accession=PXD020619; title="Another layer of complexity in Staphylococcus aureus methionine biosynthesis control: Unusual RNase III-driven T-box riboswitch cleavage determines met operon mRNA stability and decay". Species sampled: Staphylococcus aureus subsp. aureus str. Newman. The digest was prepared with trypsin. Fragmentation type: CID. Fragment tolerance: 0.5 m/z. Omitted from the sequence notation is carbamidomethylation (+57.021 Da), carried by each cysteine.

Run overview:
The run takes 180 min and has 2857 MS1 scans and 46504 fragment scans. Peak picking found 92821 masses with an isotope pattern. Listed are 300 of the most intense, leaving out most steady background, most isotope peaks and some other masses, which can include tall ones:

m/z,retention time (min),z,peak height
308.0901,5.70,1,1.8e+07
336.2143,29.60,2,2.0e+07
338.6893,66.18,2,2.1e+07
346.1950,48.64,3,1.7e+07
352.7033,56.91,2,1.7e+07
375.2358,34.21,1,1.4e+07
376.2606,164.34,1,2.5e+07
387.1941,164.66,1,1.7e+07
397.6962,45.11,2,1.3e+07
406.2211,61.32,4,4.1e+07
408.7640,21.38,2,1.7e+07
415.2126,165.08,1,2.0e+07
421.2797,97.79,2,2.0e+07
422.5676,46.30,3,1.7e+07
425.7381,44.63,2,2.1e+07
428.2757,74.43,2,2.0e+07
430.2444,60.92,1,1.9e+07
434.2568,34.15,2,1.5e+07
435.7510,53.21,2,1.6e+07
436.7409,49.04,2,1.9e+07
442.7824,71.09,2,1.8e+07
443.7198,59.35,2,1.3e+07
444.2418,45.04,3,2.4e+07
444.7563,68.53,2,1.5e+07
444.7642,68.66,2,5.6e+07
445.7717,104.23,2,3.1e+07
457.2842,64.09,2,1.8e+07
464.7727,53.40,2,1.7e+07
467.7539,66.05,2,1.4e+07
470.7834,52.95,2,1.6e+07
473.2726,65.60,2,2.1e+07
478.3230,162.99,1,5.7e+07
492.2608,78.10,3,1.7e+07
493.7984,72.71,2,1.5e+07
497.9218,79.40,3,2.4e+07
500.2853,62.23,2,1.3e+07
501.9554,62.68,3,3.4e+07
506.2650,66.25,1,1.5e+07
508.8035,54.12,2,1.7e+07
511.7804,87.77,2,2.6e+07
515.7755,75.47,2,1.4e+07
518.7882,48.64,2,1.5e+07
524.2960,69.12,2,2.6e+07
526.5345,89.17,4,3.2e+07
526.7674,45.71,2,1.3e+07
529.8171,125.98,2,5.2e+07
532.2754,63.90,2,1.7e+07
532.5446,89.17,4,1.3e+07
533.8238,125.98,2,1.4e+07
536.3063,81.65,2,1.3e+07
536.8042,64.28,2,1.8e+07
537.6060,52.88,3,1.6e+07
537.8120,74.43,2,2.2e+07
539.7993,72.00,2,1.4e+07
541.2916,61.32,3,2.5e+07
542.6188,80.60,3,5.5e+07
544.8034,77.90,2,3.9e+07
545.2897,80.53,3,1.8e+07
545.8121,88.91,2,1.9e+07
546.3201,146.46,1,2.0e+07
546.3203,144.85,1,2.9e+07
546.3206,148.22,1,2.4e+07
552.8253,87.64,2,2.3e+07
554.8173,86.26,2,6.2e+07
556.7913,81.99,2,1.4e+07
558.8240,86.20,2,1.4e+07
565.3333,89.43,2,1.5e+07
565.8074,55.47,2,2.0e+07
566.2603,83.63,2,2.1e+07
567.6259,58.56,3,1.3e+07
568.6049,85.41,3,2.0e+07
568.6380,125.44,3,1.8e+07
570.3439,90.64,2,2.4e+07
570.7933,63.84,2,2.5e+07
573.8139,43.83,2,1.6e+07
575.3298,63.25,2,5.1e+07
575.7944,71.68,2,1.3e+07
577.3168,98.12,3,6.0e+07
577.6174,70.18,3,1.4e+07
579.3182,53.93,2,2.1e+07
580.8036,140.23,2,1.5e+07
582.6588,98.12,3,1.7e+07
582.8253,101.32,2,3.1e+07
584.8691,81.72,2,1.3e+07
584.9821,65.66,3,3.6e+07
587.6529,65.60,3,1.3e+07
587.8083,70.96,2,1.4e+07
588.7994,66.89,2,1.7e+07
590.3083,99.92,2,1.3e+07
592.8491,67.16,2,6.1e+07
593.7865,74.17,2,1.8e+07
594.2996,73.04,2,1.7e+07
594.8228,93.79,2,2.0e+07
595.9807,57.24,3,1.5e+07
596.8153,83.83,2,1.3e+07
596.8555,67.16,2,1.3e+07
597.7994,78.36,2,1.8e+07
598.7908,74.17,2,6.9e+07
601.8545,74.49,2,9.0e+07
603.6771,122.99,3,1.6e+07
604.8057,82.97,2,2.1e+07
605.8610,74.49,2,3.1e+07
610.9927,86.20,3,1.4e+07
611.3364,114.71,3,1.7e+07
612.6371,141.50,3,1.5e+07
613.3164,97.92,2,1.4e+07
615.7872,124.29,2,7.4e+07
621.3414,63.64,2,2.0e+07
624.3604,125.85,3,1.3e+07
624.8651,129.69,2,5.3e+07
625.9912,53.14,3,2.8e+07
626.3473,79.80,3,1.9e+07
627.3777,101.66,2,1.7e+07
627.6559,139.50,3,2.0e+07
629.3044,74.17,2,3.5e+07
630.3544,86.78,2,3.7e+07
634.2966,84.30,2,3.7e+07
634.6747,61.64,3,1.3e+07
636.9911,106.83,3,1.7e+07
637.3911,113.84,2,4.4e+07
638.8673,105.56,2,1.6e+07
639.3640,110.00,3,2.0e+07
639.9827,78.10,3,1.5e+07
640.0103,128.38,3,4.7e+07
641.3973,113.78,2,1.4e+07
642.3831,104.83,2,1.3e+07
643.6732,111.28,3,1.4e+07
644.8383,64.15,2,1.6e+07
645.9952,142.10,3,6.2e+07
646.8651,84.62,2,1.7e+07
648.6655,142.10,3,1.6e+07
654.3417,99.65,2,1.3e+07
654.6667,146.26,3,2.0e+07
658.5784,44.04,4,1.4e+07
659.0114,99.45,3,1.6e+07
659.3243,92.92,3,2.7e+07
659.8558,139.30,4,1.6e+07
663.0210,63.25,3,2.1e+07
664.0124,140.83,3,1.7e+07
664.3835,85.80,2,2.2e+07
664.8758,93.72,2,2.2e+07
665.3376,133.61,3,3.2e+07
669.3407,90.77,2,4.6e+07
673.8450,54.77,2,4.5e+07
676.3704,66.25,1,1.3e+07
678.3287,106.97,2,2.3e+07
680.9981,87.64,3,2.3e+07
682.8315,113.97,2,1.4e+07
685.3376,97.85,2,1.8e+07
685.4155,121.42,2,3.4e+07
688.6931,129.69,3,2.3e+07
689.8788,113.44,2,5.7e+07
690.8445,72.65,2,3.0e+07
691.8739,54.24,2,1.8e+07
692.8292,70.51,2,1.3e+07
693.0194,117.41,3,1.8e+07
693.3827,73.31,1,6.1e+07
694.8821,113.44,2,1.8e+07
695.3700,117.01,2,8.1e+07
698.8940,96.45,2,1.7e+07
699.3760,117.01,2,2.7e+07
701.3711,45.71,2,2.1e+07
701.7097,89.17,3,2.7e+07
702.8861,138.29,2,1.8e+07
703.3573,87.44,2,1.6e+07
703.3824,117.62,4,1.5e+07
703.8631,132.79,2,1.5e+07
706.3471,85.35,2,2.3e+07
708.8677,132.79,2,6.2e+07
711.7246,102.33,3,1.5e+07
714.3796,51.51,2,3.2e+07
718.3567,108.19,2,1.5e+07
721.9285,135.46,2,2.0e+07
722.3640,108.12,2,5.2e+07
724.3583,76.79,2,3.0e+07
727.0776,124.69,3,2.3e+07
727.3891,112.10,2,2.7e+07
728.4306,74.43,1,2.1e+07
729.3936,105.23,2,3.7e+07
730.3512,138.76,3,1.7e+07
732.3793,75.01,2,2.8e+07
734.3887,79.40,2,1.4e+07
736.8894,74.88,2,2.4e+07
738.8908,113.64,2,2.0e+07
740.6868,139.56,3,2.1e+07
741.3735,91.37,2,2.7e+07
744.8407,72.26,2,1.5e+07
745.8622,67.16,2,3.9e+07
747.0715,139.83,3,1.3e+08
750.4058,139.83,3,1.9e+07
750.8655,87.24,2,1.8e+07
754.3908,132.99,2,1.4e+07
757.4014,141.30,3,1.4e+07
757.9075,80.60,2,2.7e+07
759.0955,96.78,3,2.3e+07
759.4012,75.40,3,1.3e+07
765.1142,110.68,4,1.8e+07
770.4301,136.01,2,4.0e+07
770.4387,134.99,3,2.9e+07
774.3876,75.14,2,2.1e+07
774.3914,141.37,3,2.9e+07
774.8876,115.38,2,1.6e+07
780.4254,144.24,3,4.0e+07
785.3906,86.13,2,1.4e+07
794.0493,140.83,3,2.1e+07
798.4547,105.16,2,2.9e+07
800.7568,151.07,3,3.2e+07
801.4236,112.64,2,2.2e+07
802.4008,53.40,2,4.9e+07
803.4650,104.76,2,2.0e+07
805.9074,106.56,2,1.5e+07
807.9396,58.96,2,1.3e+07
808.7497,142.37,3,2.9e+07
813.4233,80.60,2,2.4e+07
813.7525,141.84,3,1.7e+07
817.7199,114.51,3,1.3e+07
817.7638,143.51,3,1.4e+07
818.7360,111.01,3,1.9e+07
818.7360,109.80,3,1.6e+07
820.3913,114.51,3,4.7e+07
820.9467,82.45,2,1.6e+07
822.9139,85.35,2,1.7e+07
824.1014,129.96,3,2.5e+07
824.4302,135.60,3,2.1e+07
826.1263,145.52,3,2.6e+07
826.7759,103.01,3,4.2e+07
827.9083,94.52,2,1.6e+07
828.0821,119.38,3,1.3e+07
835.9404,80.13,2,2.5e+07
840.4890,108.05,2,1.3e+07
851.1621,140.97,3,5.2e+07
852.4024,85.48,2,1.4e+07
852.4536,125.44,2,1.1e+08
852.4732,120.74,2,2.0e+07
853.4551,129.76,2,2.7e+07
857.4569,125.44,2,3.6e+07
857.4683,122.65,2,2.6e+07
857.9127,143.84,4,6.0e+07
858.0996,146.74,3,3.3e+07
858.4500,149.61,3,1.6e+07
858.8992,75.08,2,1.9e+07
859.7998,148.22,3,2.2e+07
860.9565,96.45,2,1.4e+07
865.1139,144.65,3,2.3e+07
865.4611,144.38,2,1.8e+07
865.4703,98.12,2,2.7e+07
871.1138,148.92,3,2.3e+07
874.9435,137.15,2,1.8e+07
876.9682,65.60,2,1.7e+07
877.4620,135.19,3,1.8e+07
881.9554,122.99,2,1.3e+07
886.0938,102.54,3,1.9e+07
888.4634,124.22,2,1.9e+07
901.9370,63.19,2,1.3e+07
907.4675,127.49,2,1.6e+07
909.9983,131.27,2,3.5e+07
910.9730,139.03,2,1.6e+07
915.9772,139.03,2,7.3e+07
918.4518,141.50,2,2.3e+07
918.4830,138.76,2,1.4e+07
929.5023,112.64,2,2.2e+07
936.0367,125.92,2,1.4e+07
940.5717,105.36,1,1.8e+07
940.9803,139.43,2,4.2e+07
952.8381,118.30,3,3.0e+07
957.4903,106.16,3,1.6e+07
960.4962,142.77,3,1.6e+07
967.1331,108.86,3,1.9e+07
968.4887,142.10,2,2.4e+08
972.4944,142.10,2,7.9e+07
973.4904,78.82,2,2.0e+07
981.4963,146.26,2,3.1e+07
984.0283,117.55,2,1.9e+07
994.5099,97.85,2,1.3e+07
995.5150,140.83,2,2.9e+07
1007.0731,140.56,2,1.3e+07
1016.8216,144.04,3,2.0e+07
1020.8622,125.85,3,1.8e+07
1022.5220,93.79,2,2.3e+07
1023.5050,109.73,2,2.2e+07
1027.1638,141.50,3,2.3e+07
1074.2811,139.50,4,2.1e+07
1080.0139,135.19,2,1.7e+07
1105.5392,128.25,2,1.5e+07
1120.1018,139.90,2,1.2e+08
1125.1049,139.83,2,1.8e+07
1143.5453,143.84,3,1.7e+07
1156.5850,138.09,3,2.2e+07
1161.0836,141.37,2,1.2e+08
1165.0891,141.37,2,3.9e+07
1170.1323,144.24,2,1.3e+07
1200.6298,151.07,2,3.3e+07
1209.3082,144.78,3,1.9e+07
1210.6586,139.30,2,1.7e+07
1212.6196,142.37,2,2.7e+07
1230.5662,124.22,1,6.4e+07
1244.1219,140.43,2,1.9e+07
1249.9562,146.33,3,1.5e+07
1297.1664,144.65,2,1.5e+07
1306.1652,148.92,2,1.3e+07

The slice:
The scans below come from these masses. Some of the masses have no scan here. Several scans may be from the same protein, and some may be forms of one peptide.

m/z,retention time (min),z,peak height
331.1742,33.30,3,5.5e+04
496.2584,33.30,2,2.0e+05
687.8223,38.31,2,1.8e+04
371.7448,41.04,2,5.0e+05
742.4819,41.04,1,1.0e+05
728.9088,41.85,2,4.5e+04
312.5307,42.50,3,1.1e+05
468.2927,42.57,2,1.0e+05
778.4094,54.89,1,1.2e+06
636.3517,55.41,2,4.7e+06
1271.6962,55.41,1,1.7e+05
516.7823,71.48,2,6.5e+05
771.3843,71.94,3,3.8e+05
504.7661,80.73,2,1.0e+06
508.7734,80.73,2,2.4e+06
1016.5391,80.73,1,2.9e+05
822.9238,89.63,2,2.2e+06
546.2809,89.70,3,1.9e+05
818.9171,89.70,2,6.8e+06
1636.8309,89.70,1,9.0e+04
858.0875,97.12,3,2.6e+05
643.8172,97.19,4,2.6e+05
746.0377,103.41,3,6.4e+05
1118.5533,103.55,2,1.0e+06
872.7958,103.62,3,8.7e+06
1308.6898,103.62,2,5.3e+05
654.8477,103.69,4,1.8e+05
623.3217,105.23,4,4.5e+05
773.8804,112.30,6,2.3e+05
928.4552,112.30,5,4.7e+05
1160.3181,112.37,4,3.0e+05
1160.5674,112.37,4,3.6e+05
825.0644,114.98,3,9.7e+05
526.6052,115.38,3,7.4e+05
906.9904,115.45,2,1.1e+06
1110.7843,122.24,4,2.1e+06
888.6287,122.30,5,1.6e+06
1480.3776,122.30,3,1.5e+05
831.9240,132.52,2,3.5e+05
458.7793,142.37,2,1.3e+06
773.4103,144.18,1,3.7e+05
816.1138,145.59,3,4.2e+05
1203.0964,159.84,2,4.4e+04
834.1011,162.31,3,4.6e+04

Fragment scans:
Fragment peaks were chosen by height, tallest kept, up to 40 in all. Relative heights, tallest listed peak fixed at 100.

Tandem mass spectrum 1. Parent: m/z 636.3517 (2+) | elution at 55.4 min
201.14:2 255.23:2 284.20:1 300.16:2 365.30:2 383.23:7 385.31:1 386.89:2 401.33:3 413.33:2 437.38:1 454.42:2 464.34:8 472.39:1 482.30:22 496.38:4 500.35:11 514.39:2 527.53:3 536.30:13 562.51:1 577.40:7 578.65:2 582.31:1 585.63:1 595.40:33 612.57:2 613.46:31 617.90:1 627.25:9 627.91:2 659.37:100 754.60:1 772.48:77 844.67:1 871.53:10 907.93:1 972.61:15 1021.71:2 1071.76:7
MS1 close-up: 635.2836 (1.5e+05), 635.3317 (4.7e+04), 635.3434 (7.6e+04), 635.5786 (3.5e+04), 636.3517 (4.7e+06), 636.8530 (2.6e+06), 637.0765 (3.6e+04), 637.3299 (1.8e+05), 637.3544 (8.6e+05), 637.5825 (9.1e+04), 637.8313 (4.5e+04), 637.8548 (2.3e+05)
Peptide candidates:
1) TVVTVLPSNGER (confidence 99%)
Source protein: Cysteine synthase (cysK, P63870)
Fragment assignments:
659.37,y6
772.48,y7
595.40,b6-H2O
613.46,b6
482.30,b5-H2O
972.61,y9
536.30,y10++
500.35,b5
871.53,y8
627.25,precursor-H2O++
1071.76,y10
383.23,b4-H2O
401.33,b4
527.53,y10-H2O++
201.14,b2

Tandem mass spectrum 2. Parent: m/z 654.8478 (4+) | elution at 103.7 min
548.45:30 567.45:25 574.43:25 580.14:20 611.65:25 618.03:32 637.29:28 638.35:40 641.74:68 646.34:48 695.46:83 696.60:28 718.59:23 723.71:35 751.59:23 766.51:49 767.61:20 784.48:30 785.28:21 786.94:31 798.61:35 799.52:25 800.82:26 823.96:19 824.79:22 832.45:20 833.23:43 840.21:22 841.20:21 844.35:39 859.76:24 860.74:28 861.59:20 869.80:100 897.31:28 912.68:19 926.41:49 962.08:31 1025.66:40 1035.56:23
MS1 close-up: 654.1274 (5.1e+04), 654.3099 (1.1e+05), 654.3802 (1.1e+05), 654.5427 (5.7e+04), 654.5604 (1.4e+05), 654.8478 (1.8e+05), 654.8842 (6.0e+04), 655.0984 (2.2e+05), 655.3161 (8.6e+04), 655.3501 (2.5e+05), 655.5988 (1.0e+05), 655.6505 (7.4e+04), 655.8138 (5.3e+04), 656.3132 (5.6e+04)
Peptide candidates:
1) IKPGDTIVEPTSGNTGIGLAFVCAAK (confidence 90%)
Source protein: Cysteine synthase (cysK, P63870)
Fragment assignments:
869.80,b18++
695.46,y6
926.41,b19++
766.51,y7
548.45,y5
696.60,y6 iso1
897.31,y18++
860.74,b18-H2O++
767.61,y7 iso1

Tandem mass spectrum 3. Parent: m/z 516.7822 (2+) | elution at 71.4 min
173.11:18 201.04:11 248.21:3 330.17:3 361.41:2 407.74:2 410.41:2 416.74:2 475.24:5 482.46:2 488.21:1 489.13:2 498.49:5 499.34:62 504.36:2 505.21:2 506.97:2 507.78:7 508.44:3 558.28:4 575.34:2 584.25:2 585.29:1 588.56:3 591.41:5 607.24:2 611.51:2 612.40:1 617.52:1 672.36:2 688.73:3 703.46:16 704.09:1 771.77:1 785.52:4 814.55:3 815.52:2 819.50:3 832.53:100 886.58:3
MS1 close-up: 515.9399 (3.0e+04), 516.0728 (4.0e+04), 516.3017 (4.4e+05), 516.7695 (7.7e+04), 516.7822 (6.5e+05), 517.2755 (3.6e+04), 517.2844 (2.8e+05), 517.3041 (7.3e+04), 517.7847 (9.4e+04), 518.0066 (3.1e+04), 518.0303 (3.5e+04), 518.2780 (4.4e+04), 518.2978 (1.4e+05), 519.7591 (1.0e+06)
Peptide candidates:
1) SIEDLNITK (confidence 99%)
Source protein: Probable endonuclease 4 (nfo, A6QHA0)
Fragment assignments:
832.53,y7
173.11,a2
703.46,y6
201.04,b2
507.78,precursor-H2O++
475.24,y4
785.52,b7
558.28,b5
814.55,y7-H2O
248.21,y2
886.58,b8
588.56,y5
330.17,b3
416.74,y7++
361.41,y3
672.36,b6

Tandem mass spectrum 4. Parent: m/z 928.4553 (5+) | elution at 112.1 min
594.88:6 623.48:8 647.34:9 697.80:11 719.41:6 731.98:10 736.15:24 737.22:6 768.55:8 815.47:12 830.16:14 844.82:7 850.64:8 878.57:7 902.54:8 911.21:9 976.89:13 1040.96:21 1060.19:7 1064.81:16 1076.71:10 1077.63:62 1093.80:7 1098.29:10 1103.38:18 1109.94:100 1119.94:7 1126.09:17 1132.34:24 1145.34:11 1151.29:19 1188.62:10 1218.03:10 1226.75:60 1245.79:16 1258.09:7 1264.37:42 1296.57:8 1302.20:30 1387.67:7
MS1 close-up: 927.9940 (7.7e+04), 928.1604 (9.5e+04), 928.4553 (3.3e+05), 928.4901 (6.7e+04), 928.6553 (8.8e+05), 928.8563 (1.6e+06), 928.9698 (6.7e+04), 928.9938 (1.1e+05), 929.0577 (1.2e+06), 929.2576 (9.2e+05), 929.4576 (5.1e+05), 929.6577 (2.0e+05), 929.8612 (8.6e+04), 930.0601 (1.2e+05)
Peptide candidates:
1) AKELKEEHGYFEPQQFENPANPEVHELTTGPELLQQFEGK (confidence 90%)
Source protein: Cysteine synthase (cysK, P63870)
Fragment assignments:
1264.37,b33+++
736.15,y6
1245.79,y11
1064.81,b27+++
1188.62,y10
1218.03,y22++
1076.71,y19++
1098.29,b28+++
623.48,y11++
1060.19,y28+++
594.88,y10++
719.41,y6-NH3
737.22,y6 iso1

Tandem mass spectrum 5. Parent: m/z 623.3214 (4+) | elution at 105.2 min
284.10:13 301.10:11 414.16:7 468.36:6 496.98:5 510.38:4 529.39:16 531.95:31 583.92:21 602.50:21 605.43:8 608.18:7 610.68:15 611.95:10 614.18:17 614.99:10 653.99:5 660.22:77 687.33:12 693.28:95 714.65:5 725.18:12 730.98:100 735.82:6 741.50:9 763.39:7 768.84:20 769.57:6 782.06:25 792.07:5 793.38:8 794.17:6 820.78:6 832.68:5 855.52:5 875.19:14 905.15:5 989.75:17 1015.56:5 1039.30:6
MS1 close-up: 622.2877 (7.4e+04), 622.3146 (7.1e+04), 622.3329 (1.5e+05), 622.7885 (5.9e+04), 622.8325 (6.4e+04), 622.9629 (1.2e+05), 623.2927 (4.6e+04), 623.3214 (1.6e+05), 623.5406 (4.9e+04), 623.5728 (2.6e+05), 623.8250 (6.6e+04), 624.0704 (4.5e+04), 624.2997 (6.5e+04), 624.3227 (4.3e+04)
Peptide candidates:
1) WNIVTQYGTHIDAPIHFVENK[Label:13C(6)15N(2)] (confidence 99%)
Source protein: Uncharacterized protein (NWMN_0347, A0A0H3K6W6)
Fragment assignments:
730.98,y19+++
693.28,y18+++
660.22,y17+++
531.95,y9++
583.92,y15+++
768.84,y20+++
614.18,b5
989.75,y17++
529.39,y14+++
875.19,y15++
284.10,b2-NH3
301.10,b2
741.50,b13-H2O++ or b19+++
793.38,y14++
414.16,b3
763.39,y6-H2O
1039.30,y18++
855.52,b15++
510.38,y13+++

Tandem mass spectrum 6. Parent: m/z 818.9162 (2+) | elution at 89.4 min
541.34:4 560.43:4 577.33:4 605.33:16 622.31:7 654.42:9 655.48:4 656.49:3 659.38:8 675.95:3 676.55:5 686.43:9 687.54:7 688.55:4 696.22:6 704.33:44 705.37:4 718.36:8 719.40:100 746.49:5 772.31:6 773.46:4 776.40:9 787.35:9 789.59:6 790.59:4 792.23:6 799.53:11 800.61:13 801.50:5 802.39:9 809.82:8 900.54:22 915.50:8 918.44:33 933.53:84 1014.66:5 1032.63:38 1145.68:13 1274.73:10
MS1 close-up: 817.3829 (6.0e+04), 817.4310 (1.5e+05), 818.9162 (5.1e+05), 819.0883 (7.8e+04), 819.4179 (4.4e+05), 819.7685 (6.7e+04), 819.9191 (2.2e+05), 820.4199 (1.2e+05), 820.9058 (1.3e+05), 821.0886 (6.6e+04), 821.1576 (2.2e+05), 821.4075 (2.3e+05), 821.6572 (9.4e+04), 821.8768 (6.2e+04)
Peptide candidates:
1) AYGAELVLTPGSEAMK (confidence 90%)
Source protein: Cysteine synthase (cysK, P63870)
Fragment assignments:
719.40,y7
933.53,y9
704.33,b7
1032.63,y10
918.44,b9
900.54,b9-H2O
605.33,b6
1145.68,y11
799.53,b8-H2O
1274.73,y12
802.39,y8-H2O
686.43,b7-H2O
915.50,y9-H2O
622.31,y6
789.59,a8
1014.66,y10-H2O
676.55,a7
577.33,a6
705.37,b7 iso1

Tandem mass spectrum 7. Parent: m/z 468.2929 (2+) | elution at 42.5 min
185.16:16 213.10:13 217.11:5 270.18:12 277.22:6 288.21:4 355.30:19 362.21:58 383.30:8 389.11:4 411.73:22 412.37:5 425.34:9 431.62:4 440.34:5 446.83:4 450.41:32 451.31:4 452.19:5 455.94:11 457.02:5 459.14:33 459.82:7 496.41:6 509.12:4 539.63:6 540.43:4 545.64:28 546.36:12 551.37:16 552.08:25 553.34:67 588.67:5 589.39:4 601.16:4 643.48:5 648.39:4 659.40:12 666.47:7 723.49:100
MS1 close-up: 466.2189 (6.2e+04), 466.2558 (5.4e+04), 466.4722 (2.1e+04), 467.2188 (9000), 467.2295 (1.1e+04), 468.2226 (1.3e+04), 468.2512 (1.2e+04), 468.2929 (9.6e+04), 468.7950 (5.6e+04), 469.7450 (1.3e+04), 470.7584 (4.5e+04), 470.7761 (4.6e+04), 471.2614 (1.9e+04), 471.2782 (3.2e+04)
Peptide candidates:
1) IVGIGAHLR (confidence 99%)
Source protein: Riboflavin biosynthesis protein RibD (ribD, A0A0H3K8V2)
Fragment assignments:
723.49,y7
553.34,y5
362.21,y7++
459.14,precursor-H2O++
411.73,y8++
355.30,a4
185.16,a2
213.10,b2
270.18,b3
425.34,y3
383.30,b4
666.47,y6
277.22,y5++
496.41,y4
440.34,b5
288.21,y2
648.39,b7

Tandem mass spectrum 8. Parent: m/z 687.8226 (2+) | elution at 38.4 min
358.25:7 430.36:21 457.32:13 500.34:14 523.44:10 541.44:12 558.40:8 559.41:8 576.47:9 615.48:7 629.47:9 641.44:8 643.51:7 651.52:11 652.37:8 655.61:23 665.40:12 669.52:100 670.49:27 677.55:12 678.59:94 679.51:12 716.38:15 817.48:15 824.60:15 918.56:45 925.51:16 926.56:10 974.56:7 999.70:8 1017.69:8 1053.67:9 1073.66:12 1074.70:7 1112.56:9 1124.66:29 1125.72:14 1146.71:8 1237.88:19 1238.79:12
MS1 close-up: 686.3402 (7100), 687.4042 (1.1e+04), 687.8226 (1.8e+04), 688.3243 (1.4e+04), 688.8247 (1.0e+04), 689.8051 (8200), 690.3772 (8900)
Peptide candidates:
1) IDEVTTSEEDTK[Label:13C(6)15N(2)] (confidence 99%)
Source protein: Uncharacterized protein (NWMN_1278, A0A0H3K8J2)
Fragment assignments:
678.59,precursor-H2O++
918.56,y8
817.48,y7
716.38,y6
500.34,y4
457.32,b4
629.47,y5
558.40,b5
1017.69,y9
641.44,b6-H2O
1146.71,y10
358.25,b3

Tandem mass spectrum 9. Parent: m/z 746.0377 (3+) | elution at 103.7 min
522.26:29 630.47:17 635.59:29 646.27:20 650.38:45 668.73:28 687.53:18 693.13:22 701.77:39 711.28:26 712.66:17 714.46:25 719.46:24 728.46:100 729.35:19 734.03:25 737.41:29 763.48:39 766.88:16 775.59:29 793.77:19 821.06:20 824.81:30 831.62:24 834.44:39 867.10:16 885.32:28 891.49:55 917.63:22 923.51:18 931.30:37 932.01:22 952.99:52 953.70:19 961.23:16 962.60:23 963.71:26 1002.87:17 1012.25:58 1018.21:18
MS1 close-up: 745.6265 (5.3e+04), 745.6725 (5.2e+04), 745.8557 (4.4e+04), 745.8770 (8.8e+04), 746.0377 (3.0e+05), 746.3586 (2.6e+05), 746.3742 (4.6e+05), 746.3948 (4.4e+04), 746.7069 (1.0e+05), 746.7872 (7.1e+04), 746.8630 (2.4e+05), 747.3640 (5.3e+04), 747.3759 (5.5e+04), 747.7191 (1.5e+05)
Peptide candidates:
1) TLTGINSPSGDTEEAIQFVEK (confidence 90%)
Source protein: Uncharacterized protein (NWMN_1278, A0A0H3K8J2)
Fragment assignments:
728.46,b15-H2O++
650.38,y5
701.77,b14++
834.44,y7
763.48,y6
931.30,b18++
522.26,y4 or b11++
775.59,y14++
737.41,b15++
963.71,y8
687.53,b7
961.23,y18++

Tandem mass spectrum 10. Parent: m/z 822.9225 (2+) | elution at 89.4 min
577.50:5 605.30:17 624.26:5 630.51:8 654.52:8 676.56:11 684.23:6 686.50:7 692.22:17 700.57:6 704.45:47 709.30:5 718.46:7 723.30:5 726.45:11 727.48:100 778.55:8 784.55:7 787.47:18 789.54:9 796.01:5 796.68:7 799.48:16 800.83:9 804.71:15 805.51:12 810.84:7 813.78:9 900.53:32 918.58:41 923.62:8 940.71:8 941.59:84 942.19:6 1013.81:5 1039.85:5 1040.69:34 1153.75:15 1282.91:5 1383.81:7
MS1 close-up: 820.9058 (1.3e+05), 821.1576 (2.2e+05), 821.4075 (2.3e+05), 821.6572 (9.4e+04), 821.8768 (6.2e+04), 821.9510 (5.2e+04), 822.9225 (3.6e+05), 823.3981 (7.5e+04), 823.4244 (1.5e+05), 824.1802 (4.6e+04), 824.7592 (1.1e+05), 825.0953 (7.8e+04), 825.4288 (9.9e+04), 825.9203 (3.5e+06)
Compared with scan 6, this peptide measures about 8.01 Da heavier. Recurring here: scan 6's b6, b7 and b9. Shifted by that mass: scan 6's y6 to 630.51, y7 to 727.48, y9 to 941.59, y10 to 1040.69, y11 to 1153.75.
Peptide candidates:
1) AYGAELVLTPGSEAMK[Label:13C(6)15N(2)] (confidence 90%)
Source protein: Cysteine synthase (cysK, P63870)
Fragment assignments:
727.48,y7
941.59,y9
704.45,b7
918.58,b9
1040.69,y10
900.53,b9-H2O
787.47,y15++
605.30,b6
799.48,b8-H2O
1153.75,y11
676.56,a7
789.54,a8
813.78,precursor-H2O++
778.55,y15-H2O++
630.51,y6
923.62,y9-H2O
686.50,b7-H2O
1282.91,y12

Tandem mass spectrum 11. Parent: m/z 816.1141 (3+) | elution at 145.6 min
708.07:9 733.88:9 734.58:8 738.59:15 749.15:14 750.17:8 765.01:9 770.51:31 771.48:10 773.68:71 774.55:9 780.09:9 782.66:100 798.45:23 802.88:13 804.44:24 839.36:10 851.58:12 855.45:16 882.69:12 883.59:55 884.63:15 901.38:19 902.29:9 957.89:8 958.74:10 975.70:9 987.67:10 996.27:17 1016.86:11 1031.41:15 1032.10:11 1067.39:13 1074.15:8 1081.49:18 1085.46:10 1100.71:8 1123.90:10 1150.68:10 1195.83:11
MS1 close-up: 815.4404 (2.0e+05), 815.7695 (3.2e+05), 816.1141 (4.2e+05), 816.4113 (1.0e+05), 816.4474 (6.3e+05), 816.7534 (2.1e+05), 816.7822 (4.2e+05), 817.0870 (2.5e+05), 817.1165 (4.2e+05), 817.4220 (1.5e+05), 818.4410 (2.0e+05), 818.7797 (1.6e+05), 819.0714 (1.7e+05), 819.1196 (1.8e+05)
Peptide candidates:
1) [Delta:H(2)C(2)]-LQGLGAGFIPGTLNTEIYDSIIK (confidence 35%)
Source protein: Cysteine synthase (cysK, P63870), if the peptide is right
Fragment assignments:
782.66,y14++
773.68,y14-H2O++
883.59,b9
770.51,b8
798.45,b16++
738.59,y6
884.63,b9 iso1
851.58,y7
1195.83,y10
1150.68,b22++
771.48,b8 iso1
839.36,y15++
733.88,y13++ or b15++

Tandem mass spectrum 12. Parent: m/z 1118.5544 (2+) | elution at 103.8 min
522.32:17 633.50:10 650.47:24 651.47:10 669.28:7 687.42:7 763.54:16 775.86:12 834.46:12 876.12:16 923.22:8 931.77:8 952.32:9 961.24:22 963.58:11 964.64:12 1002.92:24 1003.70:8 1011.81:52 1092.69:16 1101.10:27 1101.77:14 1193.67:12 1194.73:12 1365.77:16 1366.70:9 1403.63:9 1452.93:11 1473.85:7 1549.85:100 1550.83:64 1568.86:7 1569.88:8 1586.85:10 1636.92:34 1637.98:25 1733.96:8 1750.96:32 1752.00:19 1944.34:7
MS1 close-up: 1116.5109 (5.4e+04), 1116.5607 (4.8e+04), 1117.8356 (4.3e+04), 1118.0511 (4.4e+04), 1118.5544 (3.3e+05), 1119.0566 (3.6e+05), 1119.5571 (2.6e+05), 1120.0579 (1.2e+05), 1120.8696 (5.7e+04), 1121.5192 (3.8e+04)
The same neutral mass as scan 9, at another charge and at about the same time. The peaks in common include that scan's b7, y5, y6, y7, y8, y14++ and y18++.
Peptide candidates:
1) TLTGINSPSGDTEEAIQFVEK (confidence 99%)
Source protein: Uncharacterized protein (NWMN_1278, A0A0H3K8J2)
Fragment assignments:
1549.85,y14
1550.83,y14 iso1
1011.81,y19++
1636.92,y15
1750.96,y16
1637.98,y15 iso1
650.47,y5
961.24,y18++
1752.00,y16 iso1
522.32,y4
1365.77,y12
1092.69,y9
876.12,y16++
763.54,y6
1193.67,y10
775.86,y14++
834.46,y7
1452.93,y13
963.58,y8
1586.85,b16
651.47,y5 iso1
633.50,y5-NH3
1366.70,y12 iso1
1733.96,y16-NH3
1569.88,b16-NH3
687.42,b7
1473.85,b15
1568.86,b16-H2O
669.28,b7-H2O

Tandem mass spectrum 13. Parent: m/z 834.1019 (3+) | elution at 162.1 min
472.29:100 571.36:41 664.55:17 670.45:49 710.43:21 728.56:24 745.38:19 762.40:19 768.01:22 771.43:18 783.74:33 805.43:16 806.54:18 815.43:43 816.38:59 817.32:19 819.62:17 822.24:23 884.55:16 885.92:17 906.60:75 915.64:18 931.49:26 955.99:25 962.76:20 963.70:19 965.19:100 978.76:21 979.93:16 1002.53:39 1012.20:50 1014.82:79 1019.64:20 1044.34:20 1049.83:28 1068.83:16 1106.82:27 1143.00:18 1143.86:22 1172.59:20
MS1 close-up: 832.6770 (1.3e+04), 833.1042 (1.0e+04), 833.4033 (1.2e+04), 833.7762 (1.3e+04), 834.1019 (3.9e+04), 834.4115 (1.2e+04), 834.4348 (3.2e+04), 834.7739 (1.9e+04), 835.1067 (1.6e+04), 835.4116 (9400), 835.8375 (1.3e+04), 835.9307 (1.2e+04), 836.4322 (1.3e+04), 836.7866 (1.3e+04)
Peptide candidates: unidentified

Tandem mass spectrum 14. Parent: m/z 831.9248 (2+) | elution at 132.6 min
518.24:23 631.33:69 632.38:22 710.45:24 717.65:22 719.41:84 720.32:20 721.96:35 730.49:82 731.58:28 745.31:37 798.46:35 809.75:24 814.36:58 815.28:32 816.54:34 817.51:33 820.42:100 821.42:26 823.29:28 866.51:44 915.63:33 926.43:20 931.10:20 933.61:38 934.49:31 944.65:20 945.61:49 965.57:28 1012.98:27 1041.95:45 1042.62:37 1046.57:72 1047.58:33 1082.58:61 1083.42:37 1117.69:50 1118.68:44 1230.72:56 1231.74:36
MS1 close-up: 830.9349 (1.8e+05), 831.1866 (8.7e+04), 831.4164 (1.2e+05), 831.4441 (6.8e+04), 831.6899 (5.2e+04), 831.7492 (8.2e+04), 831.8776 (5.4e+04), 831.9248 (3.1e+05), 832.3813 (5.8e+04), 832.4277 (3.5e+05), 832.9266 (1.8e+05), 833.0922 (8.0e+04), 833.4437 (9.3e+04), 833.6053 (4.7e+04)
Peptide candidates:
1) [Delta:H(2)C(2)]-AYGAELVLTPGSEAMK (confidence 40%)
Source protein: Cysteine synthase (cysK, P63870), if the peptide is right
Fragment assignments:
820.42,y8
719.41,y7
730.49,b7
631.33,b6
933.61,y9
823.29,precursor-H2O++
731.58,b7 iso1
821.42,y8 iso1
518.24,b5
632.38,b6 iso1
720.32,y7 iso1
944.65,b9

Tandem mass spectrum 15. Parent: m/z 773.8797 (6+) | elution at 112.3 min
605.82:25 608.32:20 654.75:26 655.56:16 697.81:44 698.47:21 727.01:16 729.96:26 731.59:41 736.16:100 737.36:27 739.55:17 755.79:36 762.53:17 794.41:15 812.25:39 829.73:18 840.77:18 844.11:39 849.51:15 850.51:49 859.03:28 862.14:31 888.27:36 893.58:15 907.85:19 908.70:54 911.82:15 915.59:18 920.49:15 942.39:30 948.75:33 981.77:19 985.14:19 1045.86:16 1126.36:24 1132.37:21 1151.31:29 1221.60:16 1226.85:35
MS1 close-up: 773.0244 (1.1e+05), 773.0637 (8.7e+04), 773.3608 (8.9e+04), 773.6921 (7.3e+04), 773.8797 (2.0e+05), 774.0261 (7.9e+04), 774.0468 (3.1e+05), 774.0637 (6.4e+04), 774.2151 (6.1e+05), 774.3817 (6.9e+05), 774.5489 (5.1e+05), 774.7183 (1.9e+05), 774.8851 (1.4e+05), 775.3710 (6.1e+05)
Peptide candidates:
1) AKELKEEHGYFEPQQFENPANPEVHELTTGPELLQQFEGK (confidence 90%)
Source protein: Cysteine synthase (cysK, P63870)
Fragment assignments:
736.16,y6
850.51,y23+++
731.59,b12++
812.25,y22+++
844.11,b14++
862.14,b22+++
942.39,y25+++
737.36,y6 iso1
608.32,y5
907.85,b15++
981.77,b16++
985.14,y26+++
849.51,y7

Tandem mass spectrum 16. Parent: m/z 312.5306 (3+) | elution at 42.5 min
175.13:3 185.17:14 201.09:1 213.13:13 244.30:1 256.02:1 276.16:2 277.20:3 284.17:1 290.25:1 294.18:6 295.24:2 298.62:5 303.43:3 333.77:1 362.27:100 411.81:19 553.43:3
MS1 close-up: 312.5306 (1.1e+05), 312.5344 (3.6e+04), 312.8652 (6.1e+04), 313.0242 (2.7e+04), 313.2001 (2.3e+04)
Same neutral mass as scan 7, at another charge and at about the same time. The peaks in common include that scan's b2, y5, y5++, y7++ and y8++.
Peptide candidates:
1) IVGIGAHLR (confidence 99%)
Source protein: Riboflavin biosynthesis protein RibD (ribD, A0A0H3K8V2)
Fragment assignments:
362.27,y7++
411.81,y8++
185.17,a2 or y5+++
213.13,b2
175.13,y1
277.20,y5++
553.43,y5

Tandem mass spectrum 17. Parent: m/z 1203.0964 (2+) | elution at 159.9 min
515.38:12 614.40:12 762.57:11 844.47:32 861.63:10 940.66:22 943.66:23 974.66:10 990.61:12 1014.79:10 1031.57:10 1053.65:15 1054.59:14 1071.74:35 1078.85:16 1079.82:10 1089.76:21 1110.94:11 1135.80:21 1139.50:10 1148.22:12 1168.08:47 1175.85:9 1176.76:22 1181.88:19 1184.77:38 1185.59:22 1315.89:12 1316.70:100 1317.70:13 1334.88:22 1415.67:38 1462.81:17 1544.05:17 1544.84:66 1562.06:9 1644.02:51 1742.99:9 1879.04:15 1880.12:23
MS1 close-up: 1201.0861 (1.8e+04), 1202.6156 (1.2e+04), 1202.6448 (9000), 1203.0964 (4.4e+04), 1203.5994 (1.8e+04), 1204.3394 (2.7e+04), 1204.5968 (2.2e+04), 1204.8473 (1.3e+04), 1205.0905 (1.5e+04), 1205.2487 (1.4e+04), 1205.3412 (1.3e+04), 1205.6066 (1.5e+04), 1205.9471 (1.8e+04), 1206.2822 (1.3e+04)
Peptide candidates: unknown

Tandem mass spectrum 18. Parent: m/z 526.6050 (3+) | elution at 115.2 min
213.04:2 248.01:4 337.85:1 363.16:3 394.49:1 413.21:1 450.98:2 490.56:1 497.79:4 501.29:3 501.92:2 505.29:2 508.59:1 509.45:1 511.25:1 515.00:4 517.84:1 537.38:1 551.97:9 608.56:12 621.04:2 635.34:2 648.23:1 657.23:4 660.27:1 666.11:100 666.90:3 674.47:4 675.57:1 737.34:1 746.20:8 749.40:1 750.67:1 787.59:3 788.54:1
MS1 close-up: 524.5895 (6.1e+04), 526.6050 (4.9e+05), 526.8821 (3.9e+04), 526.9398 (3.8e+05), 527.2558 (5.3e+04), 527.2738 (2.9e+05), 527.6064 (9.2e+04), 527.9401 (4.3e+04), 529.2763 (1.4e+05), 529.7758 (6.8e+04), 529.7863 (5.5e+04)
Peptide candidates:
1) SCDLTTILHNLYK (confidence 99%)
Source protein: Riboflavin biosynthesis protein RibD (ribD, A0A0H3K8V2)
Fragment assignments:
666.11,y11++
608.56,y10++
551.97,y9++
746.20,y12++
497.79,y12+++
248.01,b2
674.47,y5
363.16,b3
787.59,y6
501.29,y8++
788.54,y6 iso1
675.57,y5 iso1

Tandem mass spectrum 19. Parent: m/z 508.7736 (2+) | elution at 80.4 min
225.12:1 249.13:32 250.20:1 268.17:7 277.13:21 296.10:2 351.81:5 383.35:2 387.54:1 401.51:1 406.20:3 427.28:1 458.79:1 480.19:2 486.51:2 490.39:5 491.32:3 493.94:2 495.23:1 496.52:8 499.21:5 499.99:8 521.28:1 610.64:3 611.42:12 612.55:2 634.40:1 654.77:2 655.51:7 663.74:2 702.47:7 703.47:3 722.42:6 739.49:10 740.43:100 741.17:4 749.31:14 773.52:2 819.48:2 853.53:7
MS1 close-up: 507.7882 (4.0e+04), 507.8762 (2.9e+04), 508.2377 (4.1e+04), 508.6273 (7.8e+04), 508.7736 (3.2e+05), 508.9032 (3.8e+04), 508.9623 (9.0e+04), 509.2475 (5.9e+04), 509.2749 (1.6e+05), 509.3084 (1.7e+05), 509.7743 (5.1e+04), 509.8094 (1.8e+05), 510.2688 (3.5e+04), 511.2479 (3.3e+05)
Peptide candidates:
1) YLEDIDLK[Label:13C(6)15N(2)] (confidence 99%)
Source protein: Uncharacterized protein (NWMN_0347, A0A0H3K6W6)
Fragment assignments:
740.43,y6
249.13,a2
277.13,b2
749.31,b6
611.42,y5
499.99,precursor-H2O++
853.53,y7
268.17,y2
722.42,y6-H2O
406.20,b3
383.35,y3
612.55,y5 iso1
521.28,b4

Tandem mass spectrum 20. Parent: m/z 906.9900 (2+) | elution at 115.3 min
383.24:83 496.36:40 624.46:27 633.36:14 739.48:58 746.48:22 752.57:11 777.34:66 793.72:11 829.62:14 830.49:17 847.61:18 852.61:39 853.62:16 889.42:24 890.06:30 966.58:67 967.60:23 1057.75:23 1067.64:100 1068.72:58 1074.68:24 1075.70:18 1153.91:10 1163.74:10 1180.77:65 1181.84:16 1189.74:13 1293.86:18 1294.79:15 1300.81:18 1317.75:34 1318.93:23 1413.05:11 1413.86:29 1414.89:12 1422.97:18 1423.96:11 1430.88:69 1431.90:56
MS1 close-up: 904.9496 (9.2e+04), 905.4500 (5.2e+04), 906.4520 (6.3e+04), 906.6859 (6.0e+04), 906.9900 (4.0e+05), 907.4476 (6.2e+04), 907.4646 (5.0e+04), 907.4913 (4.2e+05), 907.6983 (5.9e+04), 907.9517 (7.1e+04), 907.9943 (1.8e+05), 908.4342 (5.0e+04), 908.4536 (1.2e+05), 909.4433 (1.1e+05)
Peptide candidates:
1) YQVELLTNLDQLPTR[Label:13C(6)15N(4)] (confidence 99%)
Source protein: Uncharacterized protein (NWMN_0347, A0A0H3K6W6)
Fragment assignments:
1067.64,y9
383.24,y3
1430.88,b12
966.58,y8
1180.77,y10
739.48,y6
1068.72,y9 iso1
1431.90,b12 iso1
496.36,y4
852.61,y7
1317.75,b11
1413.86,b12-NH3
624.46,y5
1074.68,b9
1318.93,b11 iso1
967.60,y8 iso1
746.48,b6
1075.70,b9 iso1
1293.86,y11
1300.81,b11-NH3
847.61,b7
1422.97,y12
830.49,b7-NH3
1181.84,y10 iso1
853.62,y7 iso1
1294.79,y11 iso1
829.62,b7-H2O
633.36,b5
1189.74,b10
1414.89,b12-NH3 iso1
752.57,y13-H2O++
1423.96,y12 iso1
1163.74,y10-NH3

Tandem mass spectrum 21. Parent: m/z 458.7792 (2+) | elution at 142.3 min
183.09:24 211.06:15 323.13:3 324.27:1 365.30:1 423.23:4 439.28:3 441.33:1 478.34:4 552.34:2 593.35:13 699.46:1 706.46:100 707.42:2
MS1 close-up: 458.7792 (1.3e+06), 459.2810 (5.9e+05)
Peptide candidates:
1) [Delta:H(2)C(2)]-AIIDIFAK (confidence 55%)
Source protein: Phenol-soluble modulin alpha 4 peptide (psmA4, P0C822), if the peptide is right
Fragment assignments:
706.46,y6
183.09,a2
211.06,b2
593.35,y5
478.34,y4
439.28,b4
552.34,b5
707.42,y6 iso1
365.30,y3
699.46,b6

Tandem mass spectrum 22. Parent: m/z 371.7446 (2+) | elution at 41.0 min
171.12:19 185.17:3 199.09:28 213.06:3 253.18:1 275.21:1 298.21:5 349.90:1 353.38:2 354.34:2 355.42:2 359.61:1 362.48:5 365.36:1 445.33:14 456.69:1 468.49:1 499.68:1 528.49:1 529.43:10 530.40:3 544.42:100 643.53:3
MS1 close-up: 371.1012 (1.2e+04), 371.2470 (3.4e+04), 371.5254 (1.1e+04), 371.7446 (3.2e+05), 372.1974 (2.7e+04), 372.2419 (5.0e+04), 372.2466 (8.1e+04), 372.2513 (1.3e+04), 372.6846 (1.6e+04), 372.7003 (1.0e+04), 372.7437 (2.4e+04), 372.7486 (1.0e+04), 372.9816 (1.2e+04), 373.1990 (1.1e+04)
Peptide candidates:
1) VVVGIAGK (confidence 99%)
Source protein: Mannitol-specific phosphotransferase enzyme IIA component (mtlF, P0A0D7)
Fragment assignments:
544.42,y6
199.09,b2
171.12,a2
445.33,y5
298.21,b3
643.53,y7
355.42,b4

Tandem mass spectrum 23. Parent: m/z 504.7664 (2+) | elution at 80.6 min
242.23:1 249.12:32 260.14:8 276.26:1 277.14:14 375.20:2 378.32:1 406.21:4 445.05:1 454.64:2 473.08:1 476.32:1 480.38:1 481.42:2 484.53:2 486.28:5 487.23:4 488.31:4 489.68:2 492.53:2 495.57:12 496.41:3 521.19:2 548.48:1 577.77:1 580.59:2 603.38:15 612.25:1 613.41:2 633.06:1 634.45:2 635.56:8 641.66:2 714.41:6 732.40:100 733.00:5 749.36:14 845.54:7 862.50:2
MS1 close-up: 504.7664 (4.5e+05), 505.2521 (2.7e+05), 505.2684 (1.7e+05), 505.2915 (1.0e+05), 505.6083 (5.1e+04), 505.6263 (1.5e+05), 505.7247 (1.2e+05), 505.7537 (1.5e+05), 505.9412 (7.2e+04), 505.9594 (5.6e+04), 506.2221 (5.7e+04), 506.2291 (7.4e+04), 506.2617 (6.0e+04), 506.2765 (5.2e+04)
Against scan 19, the neutral mass is about 8.01 Da lighter. Recurring here: scan 19's b2, b3, b4 and b6. Moved by the same mass: that scan's y3 to 375.20, y5 to 603.38, y6 to 732.40, y7 to 845.54.
Peptide candidates:
1) YLEDIDLK (confidence 99%)
Source protein: Uncharacterized protein (NWMN_0347, A0A0H3K6W6)
Fragment assignments:
732.40,y6
249.12,a2
603.38,y5
277.14,b2
749.36,b6
495.57,precursor-H2O++
845.54,y7
714.41,y6-H2O
488.31,y4
406.21,b3
634.45,b5
375.20,y3
521.19,b4

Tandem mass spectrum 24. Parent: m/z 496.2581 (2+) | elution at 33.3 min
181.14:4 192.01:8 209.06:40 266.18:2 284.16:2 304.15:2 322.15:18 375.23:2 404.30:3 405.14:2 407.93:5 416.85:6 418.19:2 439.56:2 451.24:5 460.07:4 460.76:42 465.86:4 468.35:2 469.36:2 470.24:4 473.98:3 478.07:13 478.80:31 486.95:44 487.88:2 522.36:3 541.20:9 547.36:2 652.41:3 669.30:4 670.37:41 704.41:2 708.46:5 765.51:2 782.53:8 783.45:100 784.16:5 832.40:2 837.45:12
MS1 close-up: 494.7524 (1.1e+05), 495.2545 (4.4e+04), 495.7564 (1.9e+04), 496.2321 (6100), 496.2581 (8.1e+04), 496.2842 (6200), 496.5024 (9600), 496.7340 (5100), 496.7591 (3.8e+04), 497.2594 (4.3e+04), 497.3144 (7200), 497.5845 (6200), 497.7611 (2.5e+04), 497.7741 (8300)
Peptide candidates:
1) AHIEAWEK[Label:13C(6)15N(2)] (confidence 99%)
Source protein: Uncharacterized protein (NWMN_0347, A0A0H3K6W6)
Fragment assignments:
783.45,y6
486.95,precursor-H2O++
460.76,y7++
670.37,y5
209.06,b2
322.15,b3
837.45,b7
541.20,y4
192.01,b2-NH3
708.46,b6
451.24,b4
181.14,a2
470.24,y3
522.36,b5
652.41,y5-H2O
304.15,b3-H2O
765.51,y6-H2O
266.18,y2-H2O
284.16,y2

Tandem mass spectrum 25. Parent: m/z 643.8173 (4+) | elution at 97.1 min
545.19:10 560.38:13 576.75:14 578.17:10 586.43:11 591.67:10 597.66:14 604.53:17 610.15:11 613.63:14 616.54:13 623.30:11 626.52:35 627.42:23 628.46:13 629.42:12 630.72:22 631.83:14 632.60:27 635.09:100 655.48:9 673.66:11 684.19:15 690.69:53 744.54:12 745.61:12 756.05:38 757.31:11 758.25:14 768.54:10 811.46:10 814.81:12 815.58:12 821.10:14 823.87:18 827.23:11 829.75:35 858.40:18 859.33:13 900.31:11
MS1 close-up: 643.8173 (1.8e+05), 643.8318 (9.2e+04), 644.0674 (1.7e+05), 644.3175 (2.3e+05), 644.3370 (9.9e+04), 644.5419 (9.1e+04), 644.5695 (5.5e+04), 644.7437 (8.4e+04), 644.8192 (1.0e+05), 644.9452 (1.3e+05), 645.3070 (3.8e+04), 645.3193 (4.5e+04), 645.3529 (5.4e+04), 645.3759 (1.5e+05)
Peptide candidates:
1) DREQVVSTFMGNGLAIPHGTDEAK (confidence 90%)
Source protein: Mannitol-specific phosphotransferase enzyme IIA component (mtlF, P0A0D7)
Fragment assignments:
690.69,y14++
756.05,y15++
829.75,y16++
757.31,y7

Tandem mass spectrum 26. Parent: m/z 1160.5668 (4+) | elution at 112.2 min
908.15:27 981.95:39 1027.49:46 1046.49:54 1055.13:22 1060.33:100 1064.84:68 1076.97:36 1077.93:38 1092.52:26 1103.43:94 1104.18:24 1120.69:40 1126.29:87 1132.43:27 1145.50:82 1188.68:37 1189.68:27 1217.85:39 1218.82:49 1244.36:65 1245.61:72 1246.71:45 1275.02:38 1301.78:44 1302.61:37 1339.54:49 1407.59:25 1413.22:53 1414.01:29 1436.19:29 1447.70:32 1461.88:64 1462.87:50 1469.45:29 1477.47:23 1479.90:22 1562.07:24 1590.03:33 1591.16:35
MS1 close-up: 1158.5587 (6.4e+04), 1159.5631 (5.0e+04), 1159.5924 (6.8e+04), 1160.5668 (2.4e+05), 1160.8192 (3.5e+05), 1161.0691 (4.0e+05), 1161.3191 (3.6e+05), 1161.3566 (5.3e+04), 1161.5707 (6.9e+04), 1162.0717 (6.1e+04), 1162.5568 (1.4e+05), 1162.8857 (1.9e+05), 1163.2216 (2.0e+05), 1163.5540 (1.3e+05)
Peptide candidates:
1) AKELKEEHGYFEPQQFENPANPEVHELTTGPELLQQFEGK picked at isotope +1 (confidence 50%)
2) AKELKEEHGYFEPQQFEN[Deamidated]PANPEVHELTTGPELLQQFEGK (confidence 15%)
3) AKELKEEHGYFEPQQFENPAN[Deamidated]PEVHELTTGPELLQQFEGK (confidence 5%)
Source protein: Cysteine synthase (cysK, P63870), if the peptide is right
Fragment assignments (top candidate):
1245.61,y11
1064.84,b27+++
1244.36,b21++
1461.88,b12
1462.87,b12 iso1
1339.54,y24++
1246.71,y11 iso1
1301.78,b34+++
1217.85,y22++
1275.02,y23++
1188.68,y10
1447.70,y13
1436.19,b37+++
1189.68,y10 iso1
908.15,b15++

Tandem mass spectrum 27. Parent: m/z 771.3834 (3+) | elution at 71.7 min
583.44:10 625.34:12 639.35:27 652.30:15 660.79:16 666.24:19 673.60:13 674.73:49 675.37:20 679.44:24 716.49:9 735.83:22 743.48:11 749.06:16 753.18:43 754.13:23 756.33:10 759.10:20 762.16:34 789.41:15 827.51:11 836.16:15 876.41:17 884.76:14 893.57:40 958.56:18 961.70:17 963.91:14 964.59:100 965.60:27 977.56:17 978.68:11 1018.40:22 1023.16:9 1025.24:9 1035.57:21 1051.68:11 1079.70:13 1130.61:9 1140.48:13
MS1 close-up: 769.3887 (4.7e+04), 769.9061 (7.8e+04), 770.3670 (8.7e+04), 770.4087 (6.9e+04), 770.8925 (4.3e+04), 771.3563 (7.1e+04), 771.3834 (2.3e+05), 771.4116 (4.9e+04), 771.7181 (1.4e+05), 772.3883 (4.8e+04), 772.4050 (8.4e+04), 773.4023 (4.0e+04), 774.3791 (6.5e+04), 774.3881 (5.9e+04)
Peptide candidates:
1) FENK[Label:13C(6)15N(2)]DANGQQHAPGWGLDALK[Label:13C(6)15N(2)] (confidence 99%)
Source protein: Uncharacterized protein (NWMN_0347, A0A0H3K6W6)
Fragment assignments:
964.59,y9
674.73,b12++
893.57,y17++
965.60,y9 iso1
639.35,b11++
1035.57,y10
961.70,y18++
836.16,y16++ or b15-H2O++
1079.70,b20++
1140.48,b10
625.34,b5-NH3
827.51,b7
1023.16,b19++

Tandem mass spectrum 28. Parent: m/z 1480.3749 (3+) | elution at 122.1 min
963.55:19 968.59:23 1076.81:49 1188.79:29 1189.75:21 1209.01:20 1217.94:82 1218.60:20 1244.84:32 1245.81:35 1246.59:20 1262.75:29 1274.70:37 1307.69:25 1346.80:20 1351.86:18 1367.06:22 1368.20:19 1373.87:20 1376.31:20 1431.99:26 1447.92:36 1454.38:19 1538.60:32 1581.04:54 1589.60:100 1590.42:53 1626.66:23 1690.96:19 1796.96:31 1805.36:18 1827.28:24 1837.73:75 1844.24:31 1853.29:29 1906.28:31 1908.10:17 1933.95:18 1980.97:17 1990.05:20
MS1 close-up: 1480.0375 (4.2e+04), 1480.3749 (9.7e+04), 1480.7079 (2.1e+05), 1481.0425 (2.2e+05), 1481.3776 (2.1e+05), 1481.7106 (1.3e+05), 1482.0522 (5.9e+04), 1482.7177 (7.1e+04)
Relative to scan 4, the neutral mass is about 199.14 Da lighter. Recurring here: scan 4's y10, y11, y19++ and y22++.
Peptide candidates:
1) ELKEEHGYFEPQQFENPANPEVHELTTGPELLQQFEGK (confidence 90%)
Source protein: Cysteine synthase (cysK, P63870)
Fragment assignments:
1589.60,y28++
1217.94,y22++
1837.73,y32++
1076.81,y19++
1274.70,y23++
1447.92,y13
1245.81,y11
1538.60,b26-H2O++
1906.28,y33++
1188.79,y10
1262.75,b10
1626.66,b28++
968.59,b8-H2O
1189.75,y10 iso1
1346.80,y12
1908.10,y17-H2O or b33-NH3++

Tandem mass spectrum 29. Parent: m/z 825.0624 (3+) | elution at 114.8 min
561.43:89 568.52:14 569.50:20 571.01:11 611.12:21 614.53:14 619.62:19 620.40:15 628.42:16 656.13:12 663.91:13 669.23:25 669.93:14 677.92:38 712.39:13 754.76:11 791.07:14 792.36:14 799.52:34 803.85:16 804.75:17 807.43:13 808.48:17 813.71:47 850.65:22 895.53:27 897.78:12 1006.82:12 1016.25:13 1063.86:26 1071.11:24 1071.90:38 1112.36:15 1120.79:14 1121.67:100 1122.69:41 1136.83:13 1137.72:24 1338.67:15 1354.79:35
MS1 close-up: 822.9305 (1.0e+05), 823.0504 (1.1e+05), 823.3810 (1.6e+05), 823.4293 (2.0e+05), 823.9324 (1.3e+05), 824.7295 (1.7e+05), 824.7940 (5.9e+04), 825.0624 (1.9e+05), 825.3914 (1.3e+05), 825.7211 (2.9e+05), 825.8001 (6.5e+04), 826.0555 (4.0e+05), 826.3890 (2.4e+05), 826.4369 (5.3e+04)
Peptide candidates: unassigned

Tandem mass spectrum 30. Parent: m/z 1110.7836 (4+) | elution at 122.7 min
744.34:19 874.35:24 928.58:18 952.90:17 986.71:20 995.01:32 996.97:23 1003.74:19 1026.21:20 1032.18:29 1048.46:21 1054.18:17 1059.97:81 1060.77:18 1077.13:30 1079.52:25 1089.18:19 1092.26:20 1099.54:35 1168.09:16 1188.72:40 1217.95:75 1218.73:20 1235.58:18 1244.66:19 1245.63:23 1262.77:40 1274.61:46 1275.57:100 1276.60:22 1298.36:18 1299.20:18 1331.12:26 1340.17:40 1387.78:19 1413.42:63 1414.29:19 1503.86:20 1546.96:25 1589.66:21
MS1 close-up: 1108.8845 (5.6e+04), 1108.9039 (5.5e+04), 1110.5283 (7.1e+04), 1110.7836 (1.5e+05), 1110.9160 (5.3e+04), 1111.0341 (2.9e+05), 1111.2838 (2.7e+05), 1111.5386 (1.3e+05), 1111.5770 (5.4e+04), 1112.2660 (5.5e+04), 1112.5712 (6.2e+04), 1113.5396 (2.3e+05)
Peptide candidates:
1) ELKEEHGYFEPQQFENPANPEVHELTTGPELLQQFEGK picked at isotope +1 (confidence 55%)
Source protein: Cysteine synthase (cysK, P63870), if the peptide is right
Fragment assignments:
1059.97,y28+++
1217.95,y22++
1274.61,y23++
1188.72,y10
1262.77,b10
1032.18,b26+++
1245.63,y11
1589.66,y28++
986.71,b8
744.34,b12++
1244.66,b10-H2O
1003.74,b16++
1235.58,b32+++
1298.36,b22-H2O++

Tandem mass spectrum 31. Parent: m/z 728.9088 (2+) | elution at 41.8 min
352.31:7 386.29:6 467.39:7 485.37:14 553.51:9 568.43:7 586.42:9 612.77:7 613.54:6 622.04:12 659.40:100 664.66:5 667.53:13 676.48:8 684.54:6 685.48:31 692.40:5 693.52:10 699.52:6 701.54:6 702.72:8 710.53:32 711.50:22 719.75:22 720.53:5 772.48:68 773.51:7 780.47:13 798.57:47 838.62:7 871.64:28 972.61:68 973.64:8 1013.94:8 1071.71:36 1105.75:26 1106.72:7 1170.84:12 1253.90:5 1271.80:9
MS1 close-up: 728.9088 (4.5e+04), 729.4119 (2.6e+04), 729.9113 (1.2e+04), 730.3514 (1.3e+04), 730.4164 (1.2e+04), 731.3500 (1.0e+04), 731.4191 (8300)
Compared with scan 1, this peptide measures about 185.11 Da heavier. Shared peaks include scan 1's y6, y7, y8, y9 and y10. Moved by the same mass: scan 1's b2 to 386.29 (b4 here), b4 to 586.42 (b6 here), b5 to 685.48 (b7 here), b6 to 798.57 (b8 here).
Peptide candidates:
1) GKTVVTVLPSNGER (confidence 99%)
Source protein: Cysteine synthase (cysK, P63870)
Fragment assignments:
659.40,y6
972.61,y9
772.48,y7
798.57,b8
1071.71,y10
685.48,b7
871.64,y8
719.75,precursor-H2O++
485.37,b5
780.47,b8-H2O
667.53,b7-H2O
1170.84,y11
1271.80,y12
586.42,b6
973.64,y9 iso1
773.51,y7 iso1
467.39,b5-H2O
568.43,b6-H2O
386.29,b4
1253.90,y12-H2O

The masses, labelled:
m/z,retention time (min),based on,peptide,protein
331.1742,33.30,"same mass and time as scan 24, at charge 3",AHIEAWEK[Label:13C(6)15N(2)],Uncharacterized protein (A0A0H3K6W6)
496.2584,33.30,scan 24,AHIEAWEK[Label:13C(6)15N(2)],Uncharacterized protein (A0A0H3K6W6)
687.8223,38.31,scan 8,IDEVTTSEEDTK[Label:13C(6)15N(2)],Uncharacterized protein (A0A0H3K8J2)
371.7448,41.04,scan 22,VVVGIAGK,mtlF
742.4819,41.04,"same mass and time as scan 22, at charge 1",VVVGIAGK,mtlF
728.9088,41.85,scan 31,GKTVVTVLPSNGER,cysK
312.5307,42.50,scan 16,IVGIGAHLR,ribD
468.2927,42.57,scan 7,IVGIGAHLR,ribD
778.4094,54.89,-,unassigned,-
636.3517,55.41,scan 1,TVVTVLPSNGER,cysK
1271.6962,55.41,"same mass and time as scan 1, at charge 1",TVVTVLPSNGER,cysK
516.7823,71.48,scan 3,SIEDLNITK,nfo
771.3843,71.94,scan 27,FENK[Label:13C(6)15N(2)]DANGQQHAPGWGLDALK[Label:13C(6)15N(2)],Uncharacterized protein (A0A0H3K6W6)
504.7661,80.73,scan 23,YLEDIDLK,Uncharacterized protein (A0A0H3K6W6)
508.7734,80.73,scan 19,YLEDIDLK[Label:13C(6)15N(2)],Uncharacterized protein (A0A0H3K6W6)
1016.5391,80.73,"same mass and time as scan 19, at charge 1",YLEDIDLK[Label:13C(6)15N(2)],Uncharacterized protein (A0A0H3K6W6)
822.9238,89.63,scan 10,AYGAELVLTPGSEAMK[Label:13C(6)15N(2)],cysK
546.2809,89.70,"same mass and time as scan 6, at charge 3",AYGAELVLTPGSEAMK,cysK
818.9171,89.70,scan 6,AYGAELVLTPGSEAMK,cysK
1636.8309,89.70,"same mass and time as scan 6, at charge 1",AYGAELVLTPGSEAMK,cysK
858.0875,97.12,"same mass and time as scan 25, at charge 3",DREQVVSTFMGNGLAIPHGTDEAK,mtlF
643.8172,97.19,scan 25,DREQVVSTFMGNGLAIPHGTDEAK,mtlF
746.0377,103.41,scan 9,TLTGINSPSGDTEEAIQFVEK,Uncharacterized protein (A0A0H3K8J2)
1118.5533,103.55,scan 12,TLTGINSPSGDTEEAIQFVEK,Uncharacterized protein (A0A0H3K8J2)
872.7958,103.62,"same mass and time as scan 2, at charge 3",IKPGDTIVEPTSGNTGIGLAFVCAAK,cysK
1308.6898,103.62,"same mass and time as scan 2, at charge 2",IKPGDTIVEPTSGNTGIGLAFVCAAK,cysK
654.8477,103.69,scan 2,IKPGDTIVEPTSGNTGIGLAFVCAAK,cysK
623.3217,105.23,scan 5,WNIVTQYGTHIDAPIHFVENK[Label:13C(6)15N(2)],Uncharacterized protein (A0A0H3K6W6)
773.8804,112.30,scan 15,AKELKEEHGYFEPQQFENPANPEVHELTTGPELLQQFEGK,cysK
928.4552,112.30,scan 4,AKELKEEHGYFEPQQFENPANPEVHELTTGPELLQQFEGK,cysK
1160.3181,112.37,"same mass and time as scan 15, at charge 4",AKELKEEHGYFEPQQFENPANPEVHELTTGPELLQQFEGK,cysK
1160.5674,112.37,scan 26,AKELKEEHGYFEPQQFENPANPEVHELTTGPELLQQFEGK picked at isotope +1 (uncertain),"cysK, if the peptide is right"
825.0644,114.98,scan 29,unassigned,-
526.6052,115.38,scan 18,SCDLTTILHNLYK,ribD
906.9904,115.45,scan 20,YQVELLTNLDQLPTR[Label:13C(6)15N(4)],Uncharacterized protein (A0A0H3K6W6)
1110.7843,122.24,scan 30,ELKEEHGYFEPQQFENPANPEVHELTTGPELLQQFEGK picked at isotope +1 (uncertain),"cysK, if the peptide is right"
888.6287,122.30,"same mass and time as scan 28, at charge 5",ELKEEHGYFEPQQFENPANPEVHELTTGPELLQQFEGK,cysK
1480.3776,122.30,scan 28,ELKEEHGYFEPQQFENPANPEVHELTTGPELLQQFEGK,cysK
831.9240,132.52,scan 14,[Delta:H(2)C(2)]-AYGAELVLTPGSEAMK (only a guess),"cysK, if the peptide is right"
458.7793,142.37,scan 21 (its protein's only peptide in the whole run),[Delta:H(2)C(2)]-AIIDIFAK (uncertain),"psmA4, if the peptide is right (rests on one peptide)"
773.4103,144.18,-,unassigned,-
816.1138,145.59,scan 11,[Delta:H(2)C(2)]-LQGLGAGFIPGTLNTEIYDSIIK (only a guess),"cysK, if the peptide is right"
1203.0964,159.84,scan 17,unassigned,-
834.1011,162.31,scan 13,unassigned,-

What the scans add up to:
- Scans 1, 2, 4, 6, 10, 15, 28 and 31: 6 peptides of Cysteine synthase (cysK, P63870). These scans cover residues 63-88, 110-125, 131-170 and 286-299 of its 310 residues. Scans 11, 14, 26 and 30 may belong here too.
- Scans 5, 19, 20, 23, 24 and 27: 5 peptides of Uncharacterized protein (NWMN_0347, A0A0H3K6W6). These scans cover residues 56-76, 78-85, 111-118, 145-165 and 207-221 of its 250 residues.
- Scans 7, 16 and 18: 2 peptides of Riboflavin biosynthesis protein RibD (ribD, A0A0H3K8V2). These scans cover residues 35-43 and 257-269 of its 347 residues.
- Scans 8, 9 and 12: 2 peptides of Uncharacterized protein (NWMN_1278, A0A0H3K8J2). These scans cover residues 10-30 and 141-152 of its 343 residues.
- Scans 22 and 25: 2 peptides of Mannitol-specific phosphotransferase enzyme IIA component (mtlF, P0A0D7). These scans cover residues 46-69 and 95-102 of its 144 residues.